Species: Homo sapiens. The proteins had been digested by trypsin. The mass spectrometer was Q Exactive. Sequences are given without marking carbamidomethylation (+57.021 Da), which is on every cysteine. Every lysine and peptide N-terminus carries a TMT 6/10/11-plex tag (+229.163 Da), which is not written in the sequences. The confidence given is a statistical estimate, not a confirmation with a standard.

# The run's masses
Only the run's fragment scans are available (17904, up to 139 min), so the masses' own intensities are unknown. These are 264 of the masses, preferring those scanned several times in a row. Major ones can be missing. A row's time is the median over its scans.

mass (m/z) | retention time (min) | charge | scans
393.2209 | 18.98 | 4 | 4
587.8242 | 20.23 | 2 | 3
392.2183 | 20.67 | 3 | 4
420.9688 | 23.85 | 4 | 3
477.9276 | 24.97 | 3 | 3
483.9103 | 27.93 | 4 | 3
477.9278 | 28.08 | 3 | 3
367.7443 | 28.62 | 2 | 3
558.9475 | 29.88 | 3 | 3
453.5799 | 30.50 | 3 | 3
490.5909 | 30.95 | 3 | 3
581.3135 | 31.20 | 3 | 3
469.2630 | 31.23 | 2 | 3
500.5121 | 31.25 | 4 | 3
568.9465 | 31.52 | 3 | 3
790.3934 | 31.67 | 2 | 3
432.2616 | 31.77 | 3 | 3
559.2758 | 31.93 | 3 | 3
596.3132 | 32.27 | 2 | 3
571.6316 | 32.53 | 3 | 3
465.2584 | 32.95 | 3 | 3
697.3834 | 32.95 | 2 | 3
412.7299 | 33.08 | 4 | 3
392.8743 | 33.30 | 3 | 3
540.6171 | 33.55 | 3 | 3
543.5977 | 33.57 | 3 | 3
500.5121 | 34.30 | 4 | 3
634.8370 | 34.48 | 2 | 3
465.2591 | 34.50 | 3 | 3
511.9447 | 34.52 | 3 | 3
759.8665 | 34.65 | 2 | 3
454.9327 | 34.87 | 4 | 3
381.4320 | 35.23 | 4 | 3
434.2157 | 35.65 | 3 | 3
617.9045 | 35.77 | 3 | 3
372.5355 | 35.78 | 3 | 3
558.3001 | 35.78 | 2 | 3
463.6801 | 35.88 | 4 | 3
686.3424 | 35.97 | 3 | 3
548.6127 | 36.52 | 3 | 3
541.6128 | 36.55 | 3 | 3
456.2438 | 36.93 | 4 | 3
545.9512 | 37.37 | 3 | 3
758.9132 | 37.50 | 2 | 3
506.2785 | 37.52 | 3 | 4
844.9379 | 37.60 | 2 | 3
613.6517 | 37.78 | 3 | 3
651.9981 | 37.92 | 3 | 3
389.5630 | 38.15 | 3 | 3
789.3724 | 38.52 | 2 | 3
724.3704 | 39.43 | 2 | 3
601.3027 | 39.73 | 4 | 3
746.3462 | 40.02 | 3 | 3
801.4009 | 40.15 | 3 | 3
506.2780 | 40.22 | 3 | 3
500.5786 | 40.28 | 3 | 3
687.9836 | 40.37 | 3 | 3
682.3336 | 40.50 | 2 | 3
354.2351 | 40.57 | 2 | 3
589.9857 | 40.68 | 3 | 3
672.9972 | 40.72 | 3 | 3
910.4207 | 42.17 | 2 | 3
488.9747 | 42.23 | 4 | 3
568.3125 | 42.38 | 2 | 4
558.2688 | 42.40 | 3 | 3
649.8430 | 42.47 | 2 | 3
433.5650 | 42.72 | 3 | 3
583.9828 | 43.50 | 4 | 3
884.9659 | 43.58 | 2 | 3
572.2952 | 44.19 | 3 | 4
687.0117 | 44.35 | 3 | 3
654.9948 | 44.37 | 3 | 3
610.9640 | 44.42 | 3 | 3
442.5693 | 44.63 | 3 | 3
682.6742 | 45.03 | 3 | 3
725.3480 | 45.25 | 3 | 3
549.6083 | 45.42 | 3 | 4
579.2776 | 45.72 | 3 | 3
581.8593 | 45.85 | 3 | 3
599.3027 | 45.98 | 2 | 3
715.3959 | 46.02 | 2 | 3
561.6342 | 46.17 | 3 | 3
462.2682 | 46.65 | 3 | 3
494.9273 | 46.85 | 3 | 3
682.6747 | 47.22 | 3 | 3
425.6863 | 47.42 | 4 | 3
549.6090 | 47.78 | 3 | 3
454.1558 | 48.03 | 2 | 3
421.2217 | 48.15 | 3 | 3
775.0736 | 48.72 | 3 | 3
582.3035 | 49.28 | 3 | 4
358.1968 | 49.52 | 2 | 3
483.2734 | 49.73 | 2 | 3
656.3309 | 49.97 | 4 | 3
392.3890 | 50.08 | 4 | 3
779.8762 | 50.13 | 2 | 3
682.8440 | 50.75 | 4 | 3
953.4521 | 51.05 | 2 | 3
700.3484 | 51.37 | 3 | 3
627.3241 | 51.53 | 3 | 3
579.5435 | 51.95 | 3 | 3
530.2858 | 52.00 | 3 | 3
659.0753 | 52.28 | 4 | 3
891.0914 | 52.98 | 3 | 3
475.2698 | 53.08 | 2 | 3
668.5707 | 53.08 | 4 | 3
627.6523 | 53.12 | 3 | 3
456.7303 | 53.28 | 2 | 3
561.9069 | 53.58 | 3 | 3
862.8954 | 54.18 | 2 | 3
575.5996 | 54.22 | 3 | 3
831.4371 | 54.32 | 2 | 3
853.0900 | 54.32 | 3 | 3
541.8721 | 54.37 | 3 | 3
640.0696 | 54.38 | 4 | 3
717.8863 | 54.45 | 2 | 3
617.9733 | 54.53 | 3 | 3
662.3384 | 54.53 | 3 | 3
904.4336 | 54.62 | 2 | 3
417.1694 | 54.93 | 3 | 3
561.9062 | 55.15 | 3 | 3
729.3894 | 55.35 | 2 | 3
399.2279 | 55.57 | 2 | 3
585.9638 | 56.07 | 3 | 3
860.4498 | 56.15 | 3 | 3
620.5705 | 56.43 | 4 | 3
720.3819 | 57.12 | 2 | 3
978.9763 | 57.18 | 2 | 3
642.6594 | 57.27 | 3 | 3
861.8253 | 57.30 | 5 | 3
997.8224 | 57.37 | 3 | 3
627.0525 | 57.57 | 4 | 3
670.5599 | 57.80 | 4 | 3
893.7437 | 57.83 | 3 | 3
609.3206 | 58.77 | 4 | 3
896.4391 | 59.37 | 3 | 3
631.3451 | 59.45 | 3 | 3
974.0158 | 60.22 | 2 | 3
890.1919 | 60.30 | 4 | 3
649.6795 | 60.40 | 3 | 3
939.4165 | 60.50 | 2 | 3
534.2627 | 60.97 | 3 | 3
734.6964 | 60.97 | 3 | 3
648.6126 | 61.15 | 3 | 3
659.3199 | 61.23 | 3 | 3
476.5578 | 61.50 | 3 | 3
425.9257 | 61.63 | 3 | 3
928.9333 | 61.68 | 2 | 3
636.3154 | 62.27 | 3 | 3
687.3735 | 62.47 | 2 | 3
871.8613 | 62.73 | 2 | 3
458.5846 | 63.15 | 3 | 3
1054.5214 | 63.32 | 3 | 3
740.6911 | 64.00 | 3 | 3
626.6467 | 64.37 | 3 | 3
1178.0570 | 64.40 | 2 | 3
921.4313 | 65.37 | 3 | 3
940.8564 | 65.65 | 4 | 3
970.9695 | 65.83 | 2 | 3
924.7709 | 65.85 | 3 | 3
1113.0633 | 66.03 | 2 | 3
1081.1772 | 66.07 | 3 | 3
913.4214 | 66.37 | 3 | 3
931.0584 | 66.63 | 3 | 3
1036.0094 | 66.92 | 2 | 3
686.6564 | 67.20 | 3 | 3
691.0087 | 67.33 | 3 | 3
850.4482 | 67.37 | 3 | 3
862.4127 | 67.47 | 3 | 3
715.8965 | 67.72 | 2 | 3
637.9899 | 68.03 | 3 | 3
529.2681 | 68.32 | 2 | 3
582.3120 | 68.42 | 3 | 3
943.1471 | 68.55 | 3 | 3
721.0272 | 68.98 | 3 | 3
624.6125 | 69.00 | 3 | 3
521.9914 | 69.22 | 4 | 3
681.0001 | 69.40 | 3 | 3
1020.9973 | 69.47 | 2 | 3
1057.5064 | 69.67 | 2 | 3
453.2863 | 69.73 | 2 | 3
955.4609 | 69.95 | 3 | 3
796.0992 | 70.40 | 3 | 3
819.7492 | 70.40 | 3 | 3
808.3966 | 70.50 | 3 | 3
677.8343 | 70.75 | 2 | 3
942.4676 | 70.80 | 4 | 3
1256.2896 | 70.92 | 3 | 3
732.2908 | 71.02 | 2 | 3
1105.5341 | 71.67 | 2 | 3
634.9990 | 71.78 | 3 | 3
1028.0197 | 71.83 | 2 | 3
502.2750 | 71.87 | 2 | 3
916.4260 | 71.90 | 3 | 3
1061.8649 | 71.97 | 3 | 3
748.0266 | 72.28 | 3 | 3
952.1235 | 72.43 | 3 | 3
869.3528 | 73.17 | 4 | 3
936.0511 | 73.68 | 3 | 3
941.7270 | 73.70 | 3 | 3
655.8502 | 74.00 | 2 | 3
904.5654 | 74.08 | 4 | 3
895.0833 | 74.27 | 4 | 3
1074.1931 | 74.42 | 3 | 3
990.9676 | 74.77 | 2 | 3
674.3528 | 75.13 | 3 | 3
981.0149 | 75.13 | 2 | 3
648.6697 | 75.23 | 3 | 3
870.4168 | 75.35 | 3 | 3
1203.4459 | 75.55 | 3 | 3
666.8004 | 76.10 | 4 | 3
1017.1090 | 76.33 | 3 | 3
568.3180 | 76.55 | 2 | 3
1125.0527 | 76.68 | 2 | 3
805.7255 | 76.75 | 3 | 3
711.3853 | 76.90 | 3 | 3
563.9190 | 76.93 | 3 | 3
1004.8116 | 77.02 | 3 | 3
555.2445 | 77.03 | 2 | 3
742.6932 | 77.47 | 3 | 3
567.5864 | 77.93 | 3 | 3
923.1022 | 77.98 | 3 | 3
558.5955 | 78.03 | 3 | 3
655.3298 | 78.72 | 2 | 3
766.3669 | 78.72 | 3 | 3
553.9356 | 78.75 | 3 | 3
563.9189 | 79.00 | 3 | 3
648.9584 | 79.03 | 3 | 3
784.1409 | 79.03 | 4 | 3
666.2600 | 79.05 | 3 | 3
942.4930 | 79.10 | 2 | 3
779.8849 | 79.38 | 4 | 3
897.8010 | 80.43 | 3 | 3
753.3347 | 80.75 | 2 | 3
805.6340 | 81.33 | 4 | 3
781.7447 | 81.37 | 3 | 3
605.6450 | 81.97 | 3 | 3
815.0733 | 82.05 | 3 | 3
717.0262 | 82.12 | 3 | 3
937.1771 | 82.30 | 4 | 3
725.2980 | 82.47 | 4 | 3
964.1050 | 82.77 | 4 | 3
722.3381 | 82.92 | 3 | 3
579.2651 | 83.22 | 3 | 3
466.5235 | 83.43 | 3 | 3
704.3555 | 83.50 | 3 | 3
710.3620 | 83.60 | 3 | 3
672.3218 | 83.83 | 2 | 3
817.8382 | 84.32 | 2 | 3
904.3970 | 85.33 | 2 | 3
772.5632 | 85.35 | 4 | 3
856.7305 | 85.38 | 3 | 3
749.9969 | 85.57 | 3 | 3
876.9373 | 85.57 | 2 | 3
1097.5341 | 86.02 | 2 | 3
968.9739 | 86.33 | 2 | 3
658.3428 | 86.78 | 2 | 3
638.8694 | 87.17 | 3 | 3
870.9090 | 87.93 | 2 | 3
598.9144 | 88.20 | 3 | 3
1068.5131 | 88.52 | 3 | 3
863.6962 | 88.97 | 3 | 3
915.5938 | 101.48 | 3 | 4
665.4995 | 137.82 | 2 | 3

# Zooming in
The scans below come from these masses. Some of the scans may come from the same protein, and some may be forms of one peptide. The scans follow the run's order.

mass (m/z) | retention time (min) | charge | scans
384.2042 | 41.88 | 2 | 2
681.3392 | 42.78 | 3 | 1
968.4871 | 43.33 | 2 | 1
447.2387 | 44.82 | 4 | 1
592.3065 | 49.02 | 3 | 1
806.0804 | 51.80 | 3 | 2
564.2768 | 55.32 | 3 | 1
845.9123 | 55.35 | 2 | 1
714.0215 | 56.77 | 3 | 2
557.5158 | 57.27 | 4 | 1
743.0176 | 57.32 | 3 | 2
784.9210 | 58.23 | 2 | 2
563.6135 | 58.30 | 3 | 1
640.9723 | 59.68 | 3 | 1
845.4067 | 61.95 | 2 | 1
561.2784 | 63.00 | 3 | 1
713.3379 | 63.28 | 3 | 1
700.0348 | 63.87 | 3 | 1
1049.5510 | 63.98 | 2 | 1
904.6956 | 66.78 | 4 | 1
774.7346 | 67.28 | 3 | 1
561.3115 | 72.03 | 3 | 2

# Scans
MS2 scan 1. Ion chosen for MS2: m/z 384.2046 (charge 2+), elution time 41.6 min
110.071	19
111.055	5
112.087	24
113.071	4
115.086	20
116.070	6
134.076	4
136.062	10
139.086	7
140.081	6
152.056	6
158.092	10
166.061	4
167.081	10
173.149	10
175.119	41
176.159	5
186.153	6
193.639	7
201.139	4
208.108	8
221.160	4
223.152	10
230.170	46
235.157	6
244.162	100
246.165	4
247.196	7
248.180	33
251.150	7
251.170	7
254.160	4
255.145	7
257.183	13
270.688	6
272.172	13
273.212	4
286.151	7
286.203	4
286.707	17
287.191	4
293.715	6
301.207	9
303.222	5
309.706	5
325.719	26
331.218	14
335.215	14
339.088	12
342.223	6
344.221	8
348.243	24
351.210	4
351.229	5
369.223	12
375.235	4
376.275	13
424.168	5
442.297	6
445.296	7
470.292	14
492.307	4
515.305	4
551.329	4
Peak assignments: nothing assigned
Best candidate: none found

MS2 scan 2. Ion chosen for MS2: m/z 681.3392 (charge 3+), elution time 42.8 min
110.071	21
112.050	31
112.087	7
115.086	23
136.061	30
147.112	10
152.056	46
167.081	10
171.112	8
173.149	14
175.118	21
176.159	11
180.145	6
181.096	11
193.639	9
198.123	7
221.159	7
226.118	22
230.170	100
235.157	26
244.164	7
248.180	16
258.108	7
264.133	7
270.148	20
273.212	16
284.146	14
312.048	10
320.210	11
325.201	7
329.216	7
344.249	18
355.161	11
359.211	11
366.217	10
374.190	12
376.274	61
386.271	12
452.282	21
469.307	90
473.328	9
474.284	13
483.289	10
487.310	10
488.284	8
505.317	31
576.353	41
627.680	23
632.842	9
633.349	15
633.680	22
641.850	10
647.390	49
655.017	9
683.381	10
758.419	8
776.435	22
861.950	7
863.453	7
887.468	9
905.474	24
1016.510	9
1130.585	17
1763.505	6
Peak assignments: 376.274 [y_1], 505.317 [y_2], 576.353 [y_3], 647.390 [y_4], 776.435 [y_5], 905.474 [y_6], 1130.585 [y_8], 386.271 [b_1], 193.639 [b_1^2], 284.146 [b_2^2], 487.310 [y_2-H2O], 758.419 [y_5-H2O], 887.468 [y_6-H2O], 1016.510 [y_7-NH3], 469.307 [b_2-H3PO4], 235.157 [b_2-H3PO4^2], 374.190 [b_4-H2O^2], 355.161 [int PQE], 112.087 [imm(R-NH3)], 230.170 [whole tag]
Best candidate: RT(ph)PTM(ox)PQEEAAEK
Confidence: 0.99
Protein: a variant or close relative of Cyclin-dependent kinase 12 (CDK12, Q9NYV4)

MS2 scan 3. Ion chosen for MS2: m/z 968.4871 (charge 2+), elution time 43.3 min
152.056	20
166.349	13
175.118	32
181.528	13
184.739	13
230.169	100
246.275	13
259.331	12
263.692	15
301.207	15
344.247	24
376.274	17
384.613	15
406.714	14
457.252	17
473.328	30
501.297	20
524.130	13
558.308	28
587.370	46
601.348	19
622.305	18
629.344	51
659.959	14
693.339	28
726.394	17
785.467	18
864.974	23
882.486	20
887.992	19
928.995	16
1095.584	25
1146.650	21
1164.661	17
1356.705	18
Peak assignments: 376.274 [y_1], 587.370 [y_3], 785.467 [y_5], 622.305 [b_4], 693.339 [b_5], 558.308 [b_4-CH4SO], 629.344 [b_5-CH4SO], 726.394 [b_6-CH4SO], 230.169 [whole tag]
Best candidate: M(ox)TGSAPPPS(ph)PTPNK
Confidence: 0.85
Protein: Zinc finger MYM-type protein 2 (ZMYM2, Q9UBW7)

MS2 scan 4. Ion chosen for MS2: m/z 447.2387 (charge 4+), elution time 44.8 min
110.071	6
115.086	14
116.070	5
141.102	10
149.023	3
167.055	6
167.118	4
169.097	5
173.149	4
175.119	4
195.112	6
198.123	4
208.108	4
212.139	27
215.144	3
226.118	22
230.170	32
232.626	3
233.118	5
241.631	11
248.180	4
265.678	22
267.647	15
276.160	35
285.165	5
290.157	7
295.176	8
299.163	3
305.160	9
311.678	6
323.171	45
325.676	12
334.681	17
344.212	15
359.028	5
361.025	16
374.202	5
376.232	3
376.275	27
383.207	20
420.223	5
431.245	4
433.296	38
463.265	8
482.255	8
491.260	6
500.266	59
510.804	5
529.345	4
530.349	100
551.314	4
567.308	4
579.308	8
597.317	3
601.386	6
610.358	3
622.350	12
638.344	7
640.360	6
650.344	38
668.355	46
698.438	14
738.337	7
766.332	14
Peak assignments: 376.275 [y_1], 433.296 [y_2], 530.349 [y_3], 265.678 [y_3^2], 601.386 [y_4], 698.438 [y_5], 510.804 [y_8^2], 344.212 [b_1], 431.245 [b_2], 766.332 [b_5], 500.266 [b_3-H3PO4], 597.317 [b_4-H3PO4], 668.355 [b_5-H3PO4], 738.337 [a_5], 141.102 [int PA-CO], 167.118 [int PP-CO], 169.097 [int PA], 195.112 [int PP], 198.123 [int PQ-CO], 226.118 [int PQ], 323.171 [int PPQ], 420.223 [int PPQP], 491.260 [int PAPPQ], 230.170 [whole tag]
Best candidate: NSS(ph)PAPPQPAPGK
Confidence: 0.98
Protein: Cyclin-dependent kinase 12 (CDK12, Q9NYV4)

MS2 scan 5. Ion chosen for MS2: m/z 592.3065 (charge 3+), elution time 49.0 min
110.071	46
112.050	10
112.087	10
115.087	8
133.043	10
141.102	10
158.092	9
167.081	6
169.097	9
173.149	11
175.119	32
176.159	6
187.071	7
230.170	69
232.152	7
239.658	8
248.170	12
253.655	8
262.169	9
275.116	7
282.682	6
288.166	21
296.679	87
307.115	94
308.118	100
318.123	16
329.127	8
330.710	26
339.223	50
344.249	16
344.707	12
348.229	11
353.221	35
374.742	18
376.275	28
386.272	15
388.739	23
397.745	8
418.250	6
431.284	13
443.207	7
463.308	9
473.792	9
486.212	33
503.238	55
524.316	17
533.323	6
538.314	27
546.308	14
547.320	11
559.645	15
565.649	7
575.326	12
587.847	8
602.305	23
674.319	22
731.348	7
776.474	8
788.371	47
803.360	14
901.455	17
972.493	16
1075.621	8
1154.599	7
Peak assignments: 175.119 [y_1], 503.238 [y_4], 602.305 [y_5], 731.348 [y_6], 788.371 [y_7], 901.455 [y_8], 972.493 [y_9], 386.272 [b_1], 262.169 [b_2^2], 158.092 [y_1-NH3], 318.123 [y_2-NH3], 486.212 [y_4-NH3], 1154.599 [y_11-H3PO4], 253.655 [b_2-NH3^2], 296.679 [b_3-H3PO4^2], 353.221 [b_4-H3PO4^2], 776.474 [b_5-H3PO4], 388.739 [b_5-H3PO4^2], 473.792 [b_7-H3PO4^2], 1075.621 [b_8-H3PO4], 538.314 [b_8-H3PO4^2], 587.847 [b_9-H3PO4^2], 559.645 [prec-H3PO4^3], 141.102 [int PA-CO], 169.097 [int PA], 187.071 [int GE], 329.127 [int PAC], 110.071 [imm(H)], 112.087 [imm(R-NH3)], 133.043 [imm(C(cam))], 230.170 [whole tag]
Best candidate: RHS(ph)IAIGEVPACR
Confidence: 0.99
Protein: DEP domain-containing protein 1B (DEPDC1B, Q8WUY9)

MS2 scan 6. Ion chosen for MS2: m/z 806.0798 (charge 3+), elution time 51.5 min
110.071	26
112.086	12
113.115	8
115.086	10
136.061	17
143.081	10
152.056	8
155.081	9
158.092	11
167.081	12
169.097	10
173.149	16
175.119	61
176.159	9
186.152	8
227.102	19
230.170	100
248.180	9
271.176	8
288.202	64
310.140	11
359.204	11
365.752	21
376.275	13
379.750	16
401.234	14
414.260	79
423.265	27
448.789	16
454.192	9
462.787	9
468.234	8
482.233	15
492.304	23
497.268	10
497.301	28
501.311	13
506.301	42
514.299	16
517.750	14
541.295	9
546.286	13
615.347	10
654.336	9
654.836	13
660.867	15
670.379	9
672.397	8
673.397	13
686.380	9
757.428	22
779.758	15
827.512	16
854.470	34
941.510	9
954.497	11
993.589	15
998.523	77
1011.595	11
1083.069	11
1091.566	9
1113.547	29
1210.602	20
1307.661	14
Peak assignments: 175.119 [y_1], 288.202 [y_2], 514.299 [y_4], 615.347 [y_5], 686.380 [y_6], 757.428 [y_7], 854.470 [y_8], 941.510 [y_9], 998.523 [y_10], 1113.547 [y_11], 1210.602 [y_12], 1307.661 [y_13], 654.336 [y_13^2], 401.234 [b_2], 379.750 [b_3^2], 158.092 [y_1-NH3], 271.176 [y_2-NH3], 497.268 [y_4-NH3], 827.512 [b_4-H3PO4], 414.260 [b_4-H3PO4^2], 462.787 [b_5-H3PO4^2], 1011.595 [b_6-H3PO4], 1091.566 [b_6-H2O], 506.301 [b_6-H3PO4^2], 546.286 [b_6-H2O^2], 660.867 [b_9-H3PO4^2], 115.086 [int AA-CO], 143.081 [int AA], 169.097 [int PA], 227.102 [int PE], 310.140 [int PPD], 454.192 [int PPDGS], 112.086 [imm(R-NH3)], 230.170 [whole tag], 654.836 [y_13^2 iso1]
Best candidate: GNKS(ph)PSPPDGSPAATPEIR
Confidence: 0.95
Protein: Myc box-dependent-interacting protein 1 (BIN1, O00499)

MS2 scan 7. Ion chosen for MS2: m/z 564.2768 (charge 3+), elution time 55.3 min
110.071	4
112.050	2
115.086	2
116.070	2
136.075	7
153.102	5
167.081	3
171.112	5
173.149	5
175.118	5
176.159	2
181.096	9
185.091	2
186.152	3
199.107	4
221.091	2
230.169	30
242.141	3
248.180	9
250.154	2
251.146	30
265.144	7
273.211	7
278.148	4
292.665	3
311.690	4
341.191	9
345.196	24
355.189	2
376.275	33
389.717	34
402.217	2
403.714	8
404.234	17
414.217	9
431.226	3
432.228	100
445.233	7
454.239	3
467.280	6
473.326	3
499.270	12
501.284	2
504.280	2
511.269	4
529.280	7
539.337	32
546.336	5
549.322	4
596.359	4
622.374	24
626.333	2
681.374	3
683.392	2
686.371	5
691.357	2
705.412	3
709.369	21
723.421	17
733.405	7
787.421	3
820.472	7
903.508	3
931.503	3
Peak assignments: 376.275 [y_1], 539.337 [y_2], 686.371 [y_3], 787.421 [y_4], 345.196 [b_1], 432.228 [b_2], 529.280 [b_3], 626.333 [b_4], 622.374 [y_3-CH4SO], 723.421 [y_4-CH4SO], 820.472 [y_5-CH4SO], 414.217 [b_2-H2O], 511.269 [b_3-H2O], 709.369 [b_5-H3PO4], 404.234 [a_2], 501.284 [a_3], 167.081 [int SP-H2O], 171.112 [int PT-CO], 181.096 [int PT-H2O], 185.091 [int SP], 199.107 [int PT], 136.075 [imm(Y)], 230.169 [whole tag]
Best candidate: DSPPT(ph)PTM(ox)YK
Confidence: 0.99
Protein: Palmitoyltransferase ZDHHC5 (ZDHHC5, Q9C0B5)

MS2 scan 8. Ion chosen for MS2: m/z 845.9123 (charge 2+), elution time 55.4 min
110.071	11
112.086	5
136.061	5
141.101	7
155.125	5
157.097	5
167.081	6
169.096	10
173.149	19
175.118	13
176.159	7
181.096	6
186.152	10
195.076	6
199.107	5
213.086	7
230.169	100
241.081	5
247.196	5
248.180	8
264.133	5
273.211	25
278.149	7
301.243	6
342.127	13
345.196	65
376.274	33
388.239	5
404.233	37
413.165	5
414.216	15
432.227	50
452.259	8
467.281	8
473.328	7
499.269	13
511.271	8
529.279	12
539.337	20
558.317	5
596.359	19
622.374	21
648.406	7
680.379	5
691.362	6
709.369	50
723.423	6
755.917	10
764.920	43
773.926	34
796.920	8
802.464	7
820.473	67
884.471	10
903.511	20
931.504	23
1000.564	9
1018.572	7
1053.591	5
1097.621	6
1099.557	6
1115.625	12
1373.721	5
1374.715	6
The same neutral mass as scan 7, in a different charge state and at about the same time. Shared peaks include that scan's b_1, b_2, b_3, y_1 and y_2.
Peak assignments: 376.274 [y_1], 539.337 [y_2], 884.471 [y_5], 345.196 [b_1], 432.227 [b_2], 529.279 [b_3], 622.374 [y_3-CH4SO], 723.423 [y_4-CH4SO], 820.473 [y_5-CH4SO], 414.216 [b_2-H2O], 511.271 [b_3-H2O], 709.369 [b_5-H3PO4], 404.233 [a_2], 796.920 [prec-H3PO4^2], 230.169 [whole tag]
Best candidate: DSPPT(ph)PTM(ox)YK
Confidence: 0.98
Protein: Palmitoyltransferase ZDHHC5 (ZDHHC5, Q9C0B5)

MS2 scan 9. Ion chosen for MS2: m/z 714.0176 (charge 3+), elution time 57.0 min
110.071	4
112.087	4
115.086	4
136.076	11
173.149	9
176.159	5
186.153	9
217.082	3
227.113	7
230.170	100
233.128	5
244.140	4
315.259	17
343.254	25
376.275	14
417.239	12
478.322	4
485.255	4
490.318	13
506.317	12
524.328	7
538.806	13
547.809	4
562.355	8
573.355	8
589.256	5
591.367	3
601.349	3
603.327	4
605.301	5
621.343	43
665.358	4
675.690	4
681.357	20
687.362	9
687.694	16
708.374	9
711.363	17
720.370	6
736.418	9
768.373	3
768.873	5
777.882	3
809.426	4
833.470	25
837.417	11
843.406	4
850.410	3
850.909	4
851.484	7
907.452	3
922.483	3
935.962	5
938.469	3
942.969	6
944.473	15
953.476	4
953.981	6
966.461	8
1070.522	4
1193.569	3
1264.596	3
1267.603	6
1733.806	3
Peak assignments: 376.275 [y_1], 490.318 [y_2], 591.367 [y_3], 851.484 [y_5], 547.809 [y_7^2], 343.254 [b_1], 506.317 [b_2], 621.343 [b_3], 573.355 [y_3-H2O], 736.418 [y_4-H2O], 833.470 [y_5-H2O], 417.239 [y_5-H2O^2], 538.806 [y_7-H2O^2], 711.363 [y_10-H3PO4^2], 768.873 [y_11-H3PO4^2], 850.410 [y_12-H3PO4^2], 603.327 [b_3-H2O], 315.259 [a_1], 478.322 [a_2], 681.357 [prec-H3PO4^3], 1070.522 [prec^2], 217.082 [int ES], 244.140 [int SR], 112.087 [imm(R-NH3)], 136.076 [imm(Y)], 230.170 [whole tag], 850.909 [y_12-H3PO4^2 iso1]
Best candidate: LYN(deam)S(ph)EESRPYTNK
Confidence: 0.90
Protein: Cyclin-dependent kinase 12 (CDK12, Q9NYV4)

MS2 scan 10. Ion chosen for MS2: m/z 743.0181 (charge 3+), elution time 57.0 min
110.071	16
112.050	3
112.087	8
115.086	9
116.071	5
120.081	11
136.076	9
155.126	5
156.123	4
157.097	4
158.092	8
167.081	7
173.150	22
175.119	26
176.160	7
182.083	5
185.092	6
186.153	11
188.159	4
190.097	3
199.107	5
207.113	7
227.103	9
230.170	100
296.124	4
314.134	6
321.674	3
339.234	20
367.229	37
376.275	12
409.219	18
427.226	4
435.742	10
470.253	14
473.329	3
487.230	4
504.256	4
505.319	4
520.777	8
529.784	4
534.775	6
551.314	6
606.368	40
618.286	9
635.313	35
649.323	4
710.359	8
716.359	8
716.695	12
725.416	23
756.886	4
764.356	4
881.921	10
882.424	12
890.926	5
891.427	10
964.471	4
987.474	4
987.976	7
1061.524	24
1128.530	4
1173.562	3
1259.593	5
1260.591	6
Peak assignments: 175.119 [y_1], 409.219 [y_3], 635.313 [y_5], 764.356 [y_6], 964.471 [y_8], 1061.524 [y_9], 367.229 [b_1], 551.314 [b_3], 435.742 [b_5^2], 158.092 [y_1-NH3], 618.286 [y_5-NH3], 1259.593 [y_11-H3PO4], 881.921 [y_15-H3PO4^2], 427.226 [b_5-NH3^2], 470.253 [b_6-H3PO4^2], 534.775 [b_7-H3PO4^2], 339.234 [a_1], 710.359 [prec-H3PO4^3], 157.097 [int PS-CO], 167.081 [int PS-H2O], 185.092 [int PS], 199.107 [int EP-CO], 227.103 [int EP], 296.124 [int EPS-H2O], 314.134 [int EPS], 504.256 [int PSYR], 110.071 [imm(H)], 112.087 [imm(R-NH3)], 120.081 [imm(F)], 136.076 [imm(Y)], 230.170 [whole tag], 882.424 [y_15-H3PO4^2 iso1], 1260.591 [y_11-H3PO4 iso1]
Best candidate: HPSYRS(ph)EPSLEPESFR
Confidence: 0.99
Protein: Palmitoyltransferase ZDHHC5 (ZDHHC5, Q9C0B5)

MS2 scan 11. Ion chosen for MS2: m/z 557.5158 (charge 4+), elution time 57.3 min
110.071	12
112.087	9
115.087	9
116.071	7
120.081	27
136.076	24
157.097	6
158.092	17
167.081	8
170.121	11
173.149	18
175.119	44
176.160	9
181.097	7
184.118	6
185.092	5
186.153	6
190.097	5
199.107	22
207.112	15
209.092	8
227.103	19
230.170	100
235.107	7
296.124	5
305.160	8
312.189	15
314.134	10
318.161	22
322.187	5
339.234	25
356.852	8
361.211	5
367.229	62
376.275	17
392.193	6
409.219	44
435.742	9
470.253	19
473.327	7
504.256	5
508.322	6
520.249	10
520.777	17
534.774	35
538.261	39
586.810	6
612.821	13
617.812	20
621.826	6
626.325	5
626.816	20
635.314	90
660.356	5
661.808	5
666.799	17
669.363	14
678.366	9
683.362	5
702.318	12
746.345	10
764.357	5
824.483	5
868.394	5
Same neutral mass as scan 10, at another charge and at about the same time. The peaks in common include that scan's b_1, b_5^2, y_1, y_3, y_5 and y_6.
Peak assignments: 175.119 [y_1], 322.187 [y_2], 409.219 [y_3], 538.261 [y_4], 635.314 [y_5], 318.161 [y_5^2], 764.357 [y_6], 367.229 [b_1], 184.118 [b_1^2], 435.742 [b_5^2], 158.092 [y_1-NH3], 305.160 [y_2-NH3], 392.193 [y_3-NH3], 520.249 [y_4-H2O], 746.345 [y_6-H2O], 470.253 [b_6-H3PO4^2], 534.774 [b_7-H3PO4^2], 626.816 [b_9-H3PO4^2], 666.799 [b_9-H2O^2], 683.362 [b_10-H3PO4^2], 339.234 [a_1], 157.097 [int PS-CO], 167.081 [int PS-H2O], 185.092 [int PS], 199.107 [int EP-CO], 207.112 [int SF-CO], 209.092 [int EP-H2O], 227.103 [int EP], 235.107 [int SF], 296.124 [int EPS-H2O], 314.134 [int EPS], 504.256 [int PSYR], 110.071 [imm(H)], 112.087 [imm(R-NH3)], 120.081 [imm(F)], 136.076 [imm(Y)], 230.170 [whole tag]
Best candidate: HPSYRS(ph)EPSLEPESFR
Confidence: 0.90
Runners-up: HPS(ph)YRSEPSLEPESFR 0.05
Protein: Palmitoyltransferase ZDHHC5 (ZDHHC5, Q9C0B5)

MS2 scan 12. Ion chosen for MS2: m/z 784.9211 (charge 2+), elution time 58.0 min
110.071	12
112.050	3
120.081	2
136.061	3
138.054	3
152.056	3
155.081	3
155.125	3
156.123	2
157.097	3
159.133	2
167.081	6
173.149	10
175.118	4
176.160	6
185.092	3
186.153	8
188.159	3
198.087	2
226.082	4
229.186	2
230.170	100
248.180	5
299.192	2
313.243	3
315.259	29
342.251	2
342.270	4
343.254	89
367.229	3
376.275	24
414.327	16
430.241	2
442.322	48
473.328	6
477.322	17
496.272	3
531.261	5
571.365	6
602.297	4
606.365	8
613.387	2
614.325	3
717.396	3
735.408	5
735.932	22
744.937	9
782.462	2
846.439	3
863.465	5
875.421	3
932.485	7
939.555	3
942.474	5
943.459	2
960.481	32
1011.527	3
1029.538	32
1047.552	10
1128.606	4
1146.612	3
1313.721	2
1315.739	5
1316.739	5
Peak assignments: 376.275 [y_1], 477.322 [y_2], 606.365 [y_3], 735.408 [y_4], 863.465 [y_5], 343.254 [b_1], 442.322 [b_2], 717.396 [y_4-H2O], 846.439 [y_5-NH3], 932.485 [y_6-H3PO4], 1029.538 [y_7-H3PO4], 1128.606 [y_8-H3PO4], 315.259 [a_1], 414.327 [a_2], 735.932 [prec-H3PO4^2], 230.170 [whole tag]
Best candidate: LVPS(ph)QEETK
Confidence: 0.99
Protein: Nuclear autoantigenic sperm protein (NASP, P49321)

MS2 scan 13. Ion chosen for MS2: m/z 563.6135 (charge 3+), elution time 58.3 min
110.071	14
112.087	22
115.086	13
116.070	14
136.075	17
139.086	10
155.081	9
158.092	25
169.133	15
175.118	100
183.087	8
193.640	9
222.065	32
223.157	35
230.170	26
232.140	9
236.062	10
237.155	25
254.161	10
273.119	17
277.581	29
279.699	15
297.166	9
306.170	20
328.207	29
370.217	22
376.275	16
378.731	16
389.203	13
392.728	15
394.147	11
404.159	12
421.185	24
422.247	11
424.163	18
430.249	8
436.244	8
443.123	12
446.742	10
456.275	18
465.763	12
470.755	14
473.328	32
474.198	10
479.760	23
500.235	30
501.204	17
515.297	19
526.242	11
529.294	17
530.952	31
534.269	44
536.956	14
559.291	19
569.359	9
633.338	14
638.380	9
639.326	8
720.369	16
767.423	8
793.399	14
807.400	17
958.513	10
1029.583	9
Peak assignments: 175.118 [y_1], 421.185 [y_3], 534.269 [y_4], 633.338 [y_5], 720.369 [y_6], 807.400 [y_7], 193.640 [b_1^2], 237.155 [b_2^2], 158.092 [y_1-NH3], 273.119 [y_2-NH3], 404.159 [y_3-NH3], 456.275 [b_2-NH3], 569.359 [b_3-NH3], 328.207 [b_4-H3PO4^2], 392.728 [b_5-H3PO4^2], 436.244 [b_6-H3PO4^2], 958.513 [b_7-H3PO4], 479.760 [b_7-H3PO4^2], 529.294 [b_8-H3PO4^2], 530.952 [prec-H3PO4^3], 112.087 [imm(R-NH3)], 230.170 [whole tag]
Best candidate: RSLS(ph)ESSVIMDR
Confidence: 0.99
Protein: Zinc finger protein 106 (ZNF106, Q9H2Y7)

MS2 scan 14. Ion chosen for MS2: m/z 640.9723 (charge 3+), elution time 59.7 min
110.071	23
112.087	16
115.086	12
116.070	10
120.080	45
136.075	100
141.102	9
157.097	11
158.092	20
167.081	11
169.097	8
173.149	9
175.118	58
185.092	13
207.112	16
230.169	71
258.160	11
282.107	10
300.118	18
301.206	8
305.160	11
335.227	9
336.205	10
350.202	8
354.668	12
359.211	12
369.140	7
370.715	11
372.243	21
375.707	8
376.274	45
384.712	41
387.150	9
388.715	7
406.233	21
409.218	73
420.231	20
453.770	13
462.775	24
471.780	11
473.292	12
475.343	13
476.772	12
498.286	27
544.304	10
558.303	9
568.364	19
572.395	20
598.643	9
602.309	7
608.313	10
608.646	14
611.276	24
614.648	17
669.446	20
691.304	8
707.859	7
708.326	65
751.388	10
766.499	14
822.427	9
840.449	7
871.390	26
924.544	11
Peak assignments: 175.118 [y_1], 409.218 [y_3], 611.276 [y_5], 708.326 [y_6], 354.668 [y_6^2], 871.390 [y_7], 359.211 [b_1], 258.160 [b_2^2], 350.202 [b_4^2], 158.092 [y_1-NH3], 305.160 [y_2-NH3], 691.304 [y_6-NH3], 498.286 [b_2-NH3], 384.712 [b_5-H3PO4^2], 420.231 [b_6-H3PO4^2], 476.772 [b_7-H3PO4^2], 558.303 [b_8-H3PO4^2], 707.859 [b_11-H3PO4^2], 608.313 [prec-H3PO4^3], 157.097 [int PS-CO], 167.081 [int PS-H2O], 185.092 [int PS], 282.107 [int PSD-H2O], 300.118 [int PSD], 387.150 [int PSDS], 112.087 [imm(R-NH3)], 120.080 [imm(F)], 136.075 [imm(Y)], 230.169 [whole tag], 608.646 [prec-H3PO4^3 iso1]
Best candidate: ERPSS(ph)AIYPSDSFR
Confidence: 0.95
Protein: Rho guanine nucleotide exchange factor 2 (ARHGEF2, Q92974)

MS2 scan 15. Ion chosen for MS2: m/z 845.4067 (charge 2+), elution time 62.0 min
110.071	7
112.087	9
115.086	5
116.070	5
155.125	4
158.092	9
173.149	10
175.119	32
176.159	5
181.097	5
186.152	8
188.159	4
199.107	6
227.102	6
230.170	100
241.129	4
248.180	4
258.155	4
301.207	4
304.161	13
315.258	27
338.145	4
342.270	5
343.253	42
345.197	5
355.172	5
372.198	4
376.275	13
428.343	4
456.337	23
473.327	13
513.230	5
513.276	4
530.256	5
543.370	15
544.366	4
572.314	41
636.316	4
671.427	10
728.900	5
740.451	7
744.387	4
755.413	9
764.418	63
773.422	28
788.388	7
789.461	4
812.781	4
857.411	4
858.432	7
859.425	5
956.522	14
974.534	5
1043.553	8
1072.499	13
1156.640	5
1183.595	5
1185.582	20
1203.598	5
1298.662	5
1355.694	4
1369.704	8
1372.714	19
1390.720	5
Peak assignments: 175.119 [y_1], 636.316 [y_5], 343.253 [b_1], 456.337 [b_2], 543.370 [b_3], 671.427 [b_4], 158.092 [y_1-NH3], 258.155 [y_2-CH4SO], 372.198 [y_3-CH4SO], 572.314 [y_5-CH4SO], 788.388 [y_7-CH4SO], 740.451 [b_5-H3PO4], 956.522 [b_7-H3PO4], 1043.553 [b_8-H3PO4], 1156.640 [b_9-H3PO4], 315.258 [a_1], 428.343 [a_2], 112.087 [imm(R-NH3)], 230.170 [whole tag]
Best candidate: ILSQS(ph)TDSLNM(ox)R
Confidence: 0.55
Runners-up: ILSQSTDS(ph)LNM(ox)R 0.25; ILSQST(ph)DSLNM(ox)R 0.20
Protein: Rho guanine nucleotide exchange factor 2 (ARHGEF2, Q92974)

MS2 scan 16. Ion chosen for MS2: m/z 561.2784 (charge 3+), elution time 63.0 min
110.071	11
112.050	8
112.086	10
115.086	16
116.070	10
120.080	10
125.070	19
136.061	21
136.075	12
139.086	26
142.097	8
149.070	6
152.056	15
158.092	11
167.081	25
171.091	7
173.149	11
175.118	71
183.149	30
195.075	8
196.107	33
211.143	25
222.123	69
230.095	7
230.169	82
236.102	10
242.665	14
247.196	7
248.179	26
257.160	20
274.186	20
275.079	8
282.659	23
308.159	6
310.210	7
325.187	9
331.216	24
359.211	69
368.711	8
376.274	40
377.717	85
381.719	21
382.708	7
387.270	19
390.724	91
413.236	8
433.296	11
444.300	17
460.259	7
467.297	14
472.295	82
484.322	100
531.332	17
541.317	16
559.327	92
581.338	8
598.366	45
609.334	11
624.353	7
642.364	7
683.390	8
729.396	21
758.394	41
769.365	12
Peak assignments: 175.118 [y_1], 274.186 [y_2], 387.270 [y_3], 484.322 [y_4], 242.665 [y_4^2], 598.366 [y_5], 758.394 [y_6], 359.211 [b_1], 472.295 [b_2], 559.327 [b_3], 158.092 [y_1-NH3], 257.160 [y_2-NH3], 467.297 [y_4-NH3], 581.338 [y_5-NH3], 541.317 [b_3-H2O], 642.364 [b_4-H2O], 729.396 [b_5-H3PO4], 331.216 [a_1], 444.300 [a_2], 531.332 [a_3], 183.149 [int PI-CO], 211.143 [int PI], 275.079 [int CN], 310.210 [int PIV], 325.187 [int NPI], 112.086 [imm(R-NH3)], 230.169 [whole tag]
Best candidate: ELSTS(ph)PCNPIVR
Confidence: 0.85
Runners-up: ELST(ph)SPCNPIVR 0.15
Protein: Zinc finger protein 106 (ZNF106, Q9H2Y7)

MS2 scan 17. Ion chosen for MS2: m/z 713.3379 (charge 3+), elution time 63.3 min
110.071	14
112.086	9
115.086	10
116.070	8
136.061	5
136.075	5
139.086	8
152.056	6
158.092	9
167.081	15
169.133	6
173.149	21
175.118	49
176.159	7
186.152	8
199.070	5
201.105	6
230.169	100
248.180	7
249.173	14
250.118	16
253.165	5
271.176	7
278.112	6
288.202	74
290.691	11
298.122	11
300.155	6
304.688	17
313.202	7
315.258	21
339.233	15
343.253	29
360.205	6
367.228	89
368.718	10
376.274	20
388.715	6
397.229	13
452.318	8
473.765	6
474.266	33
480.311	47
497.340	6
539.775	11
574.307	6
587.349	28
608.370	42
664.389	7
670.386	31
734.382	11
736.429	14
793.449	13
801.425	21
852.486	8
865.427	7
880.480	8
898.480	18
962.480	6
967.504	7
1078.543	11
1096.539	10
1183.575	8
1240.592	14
Peak assignments: 175.118 [y_1], 288.202 [y_2], 474.266 [y_4], 587.349 [y_5], 734.382 [y_6], 865.427 [y_7], 962.480 [y_8], 367.228 [b_1], 480.311 [b_2], 608.370 [b_3], 304.688 [b_3^2], 736.429 [b_4], 368.718 [b_4^2], 793.449 [b_5], 397.229 [b_5^2], 880.480 [b_6], 158.092 [y_1-NH3], 271.176 [y_2-NH3], 670.386 [y_6-CH4SO], 801.425 [y_7-CH4SO], 898.480 [y_8-CH4SO], 360.205 [b_4-NH3^2], 388.715 [b_5-NH3^2], 1078.543 [b_8-H3PO4], 539.775 [b_8-H3PO4^2], 339.233 [a_1], 452.318 [a_2], 852.486 [a_6], 300.155 [int IGE], 110.071 [imm(H)], 112.086 [imm(R-NH3)], 230.169 [whole tag]
Best candidate: HLQQGSES(ph)PMM(ox)IGELR
Confidence: 0.85
Runners-up: HLQQGSES(ph)PM(ox)MIGELR 0.15
Protein: Ubiquitin carboxyl-terminal hydrolase 24 (USP24, Q9UPU5)

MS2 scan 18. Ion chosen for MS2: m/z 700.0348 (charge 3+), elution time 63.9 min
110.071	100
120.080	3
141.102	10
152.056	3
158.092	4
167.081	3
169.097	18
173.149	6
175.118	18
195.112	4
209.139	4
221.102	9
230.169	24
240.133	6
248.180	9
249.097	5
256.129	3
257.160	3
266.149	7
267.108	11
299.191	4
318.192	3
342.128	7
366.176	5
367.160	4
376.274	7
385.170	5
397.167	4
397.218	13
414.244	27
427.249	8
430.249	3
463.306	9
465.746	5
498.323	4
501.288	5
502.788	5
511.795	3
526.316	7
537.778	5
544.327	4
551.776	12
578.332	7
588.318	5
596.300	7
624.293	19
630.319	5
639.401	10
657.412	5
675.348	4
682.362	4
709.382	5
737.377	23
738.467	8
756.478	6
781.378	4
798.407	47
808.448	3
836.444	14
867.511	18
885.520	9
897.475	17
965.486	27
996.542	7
Peak assignments: 175.118 [y_1], 414.244 [y_4], 630.319 [y_6], 798.407 [y_8], 897.475 [y_9], 996.542 [y_10], 397.167 [b_1], 624.293 [b_3], 737.377 [b_4], 836.444 [b_5], 965.486 [b_6], 551.776 [b_7^2], 158.092 [y_1-NH3], 397.218 [y_4-NH3], 781.378 [y_8-NH3], 427.249 [b_2-H3PO4], 526.316 [b_3-H3PO4], 639.401 [b_4-H3PO4], 738.467 [b_5-H3PO4], 867.511 [b_6-H3PO4], 502.788 [b_7-H3PO4^2], 596.300 [a_3], 709.382 [a_4], 808.448 [a_5], 141.102 [int PA-CO], 169.097 [int PA], 240.133 [int PAA], 249.097 [int EH-H2O], 256.129 [int PAS], 267.108 [int EH], 366.176 [int VEH], 385.170 [int PASE], 110.071 [imm(H)], 230.169 [whole tag]
Best candidate: S(ph)QVLVEHVVPASEPAAR
Confidence: 0.99
Protein: Protein naked cuticle homolog 2 (NKD2, Q969F2)

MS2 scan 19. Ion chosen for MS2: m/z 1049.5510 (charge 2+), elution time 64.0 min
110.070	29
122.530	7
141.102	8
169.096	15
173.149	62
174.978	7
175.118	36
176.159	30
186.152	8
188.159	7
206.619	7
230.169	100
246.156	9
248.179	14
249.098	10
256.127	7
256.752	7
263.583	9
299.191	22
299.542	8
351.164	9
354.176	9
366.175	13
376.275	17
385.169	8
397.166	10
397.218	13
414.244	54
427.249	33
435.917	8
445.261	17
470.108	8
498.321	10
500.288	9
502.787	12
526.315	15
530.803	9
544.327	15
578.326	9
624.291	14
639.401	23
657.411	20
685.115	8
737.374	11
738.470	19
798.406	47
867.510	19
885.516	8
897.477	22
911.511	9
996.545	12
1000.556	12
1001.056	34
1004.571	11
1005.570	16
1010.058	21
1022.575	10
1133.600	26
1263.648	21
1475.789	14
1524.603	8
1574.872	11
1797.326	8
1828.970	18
The same neutral mass as scan 18, in a different charge state and at about the same time. Shared peaks include that scan's b_1, b_3, b_4, y_1, y_4, y_8, y_9 and y_10.
Peak assignments: 175.118 [y_1], 246.156 [y_2], 414.244 [y_4], 798.406 [y_8], 897.477 [y_9], 996.545 [y_10], 1133.600 [y_11], 397.166 [b_1], 624.291 [b_3], 737.374 [b_4], 397.218 [y_4-NH3], 427.249 [b_2-H3PO4], 526.315 [b_3-H3PO4], 639.401 [b_4-H3PO4], 738.470 [b_5-H3PO4], 867.510 [b_6-H3PO4], 1004.571 [b_7-H3PO4], 1000.556 [prec-H3PO4^2], 256.127 [int PAS], 366.175 [int VEH], 385.169 [int PASE], 110.070 [imm(H)], 230.169 [whole tag]
Best candidate: S(ph)QVLVEHVVPASEPAAR
Confidence: 0.99
Protein: Protein naked cuticle homolog 2 (NKD2, Q969F2)

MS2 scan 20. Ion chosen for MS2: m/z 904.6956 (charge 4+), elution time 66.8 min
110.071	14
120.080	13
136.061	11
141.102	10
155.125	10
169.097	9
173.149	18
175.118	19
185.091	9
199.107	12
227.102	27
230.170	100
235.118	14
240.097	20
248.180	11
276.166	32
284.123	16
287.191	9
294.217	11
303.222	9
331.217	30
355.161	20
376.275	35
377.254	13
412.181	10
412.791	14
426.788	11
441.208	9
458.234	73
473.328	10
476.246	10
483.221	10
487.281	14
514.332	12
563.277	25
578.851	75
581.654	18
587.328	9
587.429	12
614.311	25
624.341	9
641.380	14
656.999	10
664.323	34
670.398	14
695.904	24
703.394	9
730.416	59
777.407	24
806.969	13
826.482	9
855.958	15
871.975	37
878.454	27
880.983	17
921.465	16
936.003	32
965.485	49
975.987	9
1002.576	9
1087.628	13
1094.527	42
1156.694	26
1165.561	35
Peak assignments: 175.118 [y_1], 276.166 [y_2], 476.246 [y_4], 563.277 [y_5], 664.323 [y_6], 777.407 [y_7], 878.454 [y_8], 965.485 [y_9], 1094.527 [y_10], 1165.561 [y_11], 331.217 [b_1], 670.398 [b_4], 514.332 [b_5^2], 1156.694 [b_6], 578.851 [b_6^2], 695.904 [b_8^2], 614.311 [b_12^3], 656.999 [b_13^3], 458.234 [y_4-H2O], 730.416 [b_9-H3PO4^2], 871.975 [b_12-H3PO4^2], 936.003 [b_13-H3PO4^2], 975.987 [b_13-H2O^2], 303.222 [a_1], 141.102 [int PA-CO], 169.097 [int PA], 199.107 [int EP-CO], 227.102 [int EP], 235.118 [int PH], 284.123 [int PAD], 355.161 [int QPE], 412.181 [int PADQ], 483.221 [int QPEQ], 826.482 [int PLEKE], 110.071 [imm(H)], 230.170 [whole tag]
Best candidate: TPLEKEPHS(ph)PADQPEQQAESTLTSAETR
Confidence: 0.99
Protein: Zinc finger protein 106 (ZNF106, Q9H2Y7)

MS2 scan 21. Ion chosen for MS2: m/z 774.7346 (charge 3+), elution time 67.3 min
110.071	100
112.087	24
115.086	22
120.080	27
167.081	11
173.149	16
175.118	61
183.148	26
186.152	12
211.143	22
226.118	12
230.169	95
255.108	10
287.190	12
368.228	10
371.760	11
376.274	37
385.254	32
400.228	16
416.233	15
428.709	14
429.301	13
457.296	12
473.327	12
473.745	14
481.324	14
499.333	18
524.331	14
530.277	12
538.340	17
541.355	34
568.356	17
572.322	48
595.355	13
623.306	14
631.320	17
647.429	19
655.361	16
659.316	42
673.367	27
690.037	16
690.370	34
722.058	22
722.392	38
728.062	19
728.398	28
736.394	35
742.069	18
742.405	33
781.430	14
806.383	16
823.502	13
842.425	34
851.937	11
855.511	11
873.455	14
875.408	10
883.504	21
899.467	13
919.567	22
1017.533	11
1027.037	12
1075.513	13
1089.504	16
Peak assignments: 175.118 [y_1], 385.254 [y_3], 541.355 [y_4], 568.356 [y_9^2], 287.190 [b_1], 416.233 [b_2], 530.277 [b_4], 659.316 [b_5], 806.383 [b_6], 368.228 [y_3-NH3], 524.331 [y_4-NH3], 875.408 [b_7-H3PO4], 1089.504 [b_9-H3PO4], 623.306 [b_10-H3PO4^2], 842.425 [b_14-H3PO4^2], 631.320 [a_5], 742.069 [prec-H3PO4^3], 595.355 [int PIIDR], 112.087 [imm(R-NH3)], 120.080 [imm(F)], 230.169 [whole tag], 742.405 [prec-H3PO4^3 iso1]
Best candidate: GEGGEFS(ph)VDRPIIDRPIR
Confidence: 0.99
Protein: SERPINE1 mRNA-binding protein 1 (SERBP1, Q8NC51)

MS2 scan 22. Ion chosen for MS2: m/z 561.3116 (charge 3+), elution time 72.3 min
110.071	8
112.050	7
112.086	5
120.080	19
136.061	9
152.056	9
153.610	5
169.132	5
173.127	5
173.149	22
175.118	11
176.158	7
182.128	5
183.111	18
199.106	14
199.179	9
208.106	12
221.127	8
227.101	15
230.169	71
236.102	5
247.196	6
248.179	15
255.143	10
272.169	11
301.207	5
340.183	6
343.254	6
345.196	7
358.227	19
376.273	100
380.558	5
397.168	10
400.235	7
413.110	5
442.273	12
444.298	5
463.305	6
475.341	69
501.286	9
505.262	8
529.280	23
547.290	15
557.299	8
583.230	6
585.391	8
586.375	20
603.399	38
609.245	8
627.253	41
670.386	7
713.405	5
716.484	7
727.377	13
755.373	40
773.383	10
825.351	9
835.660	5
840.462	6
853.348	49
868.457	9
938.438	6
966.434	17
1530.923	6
Peak assignments: 376.273 [y_1], 475.341 [y_2], 603.399 [y_3], 716.484 [y_4], 397.168 [b_1], 627.253 [b_3], 853.348 [b_5], 966.434 [b_6], 585.391 [y_3-H2O], 586.375 [y_3-NH3], 400.235 [b_2-H3PO4], 529.280 [b_3-H3PO4], 609.245 [b_3-H2O], 755.373 [b_5-H3PO4], 868.457 [b_6-H3PO4], 825.351 [a_5], 938.438 [a_6], 199.106 [int EP-CO], 227.101 [int EP], 340.183 [int PEL], 230.169 [whole tag]
Best candidate: S(ph)TEPELIQVK
Confidence: 0.90
Runners-up: ST(ph)EPELIQVK 0.10
Protein: Neutral amino acid transporter B(0) (SLC1A5, Q15758)

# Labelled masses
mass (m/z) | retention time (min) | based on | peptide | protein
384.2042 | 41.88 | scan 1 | unlabelled | -
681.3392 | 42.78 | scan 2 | RT(ph)PTM(ox)PQEEAAEK | a variant or close relative of CDK12
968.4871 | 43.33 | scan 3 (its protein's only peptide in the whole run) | M(ox)TGSAPPPS(ph)PTPNK | ZMYM2 (rests on one peptide)
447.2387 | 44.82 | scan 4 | NSS(ph)PAPPQPAPGK | CDK12
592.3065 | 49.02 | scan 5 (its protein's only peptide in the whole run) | RHS(ph)IAIGEVPACR | DEPDC1B (rests on one peptide)
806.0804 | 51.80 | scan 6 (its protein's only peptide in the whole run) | GNKS(ph)PSPPDGSPAATPEIR | BIN1 (rests on one peptide)
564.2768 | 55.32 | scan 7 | DSPPT(ph)PTM(ox)YK | ZDHHC5
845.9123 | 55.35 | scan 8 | DSPPT(ph)PTM(ox)YK | ZDHHC5
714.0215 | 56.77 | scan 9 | LYN(deam)S(ph)EESRPYTNK | CDK12
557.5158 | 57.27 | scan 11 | HPSYRS(ph)EPSLEPESFR (site uncertain) | ZDHHC5
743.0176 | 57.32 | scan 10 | HPSYRS(ph)EPSLEPESFR | ZDHHC5
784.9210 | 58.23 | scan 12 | LVPS(ph)QEETK | NASP
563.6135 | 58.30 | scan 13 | RSLS(ph)ESSVIMDR | ZNF106
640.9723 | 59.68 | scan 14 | ERPSS(ph)AIYPSDSFR | ARHGEF2
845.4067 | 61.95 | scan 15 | ILSQS(ph)TDSLNM(ox)R (site uncertain) | ARHGEF2
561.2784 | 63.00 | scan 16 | ELSTS(ph)PCNPIVR (site uncertain) | ZNF106
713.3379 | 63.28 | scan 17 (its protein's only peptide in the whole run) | HLQQGSES(ph)PMM(ox)IGELR (site uncertain) | USP24 (rests on one peptide)
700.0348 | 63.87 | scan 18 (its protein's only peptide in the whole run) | S(ph)QVLVEHVVPASEPAAR | NKD2 (rests on one peptide)
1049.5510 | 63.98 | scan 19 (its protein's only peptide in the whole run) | S(ph)QVLVEHVVPASEPAAR | NKD2 (rests on one peptide)
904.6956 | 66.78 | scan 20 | TPLEKEPHS(ph)PADQPEQQAESTLTSAETR | ZNF106
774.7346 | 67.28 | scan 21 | GEGGEFS(ph)VDRPIIDRPIR | SERBP1
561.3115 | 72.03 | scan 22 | S(ph)TEPELIQVK (site uncertain) | SLC1A5

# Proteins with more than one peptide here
- Scans 2, 4 and 9: 3 peptides of Cyclin-dependent kinase 12 (CDK12, Q9NYV4) or of its close relatives.
- Scans 7, 8, 10 and 11: 2 peptides of Palmitoyltransferase ZDHHC5 (ZDHHC5, Q9C0B5). These scans cover residues 344-353 and 393-408 of its 715 residues.
- Scans 13, 16 and 20: 3 peptides of Zinc finger protein 106 (ZNF106, Q9H2Y7). These scans cover residues 637-648, 858-869 and 1320-1347 of its 1883 residues.
- Scans 14 and 15: 2 peptides of Rho guanine nucleotide exchange factor 2 (ARHGEF2, Q92974). These scans cover residues 118-131 and 170-181 of its 986 residues.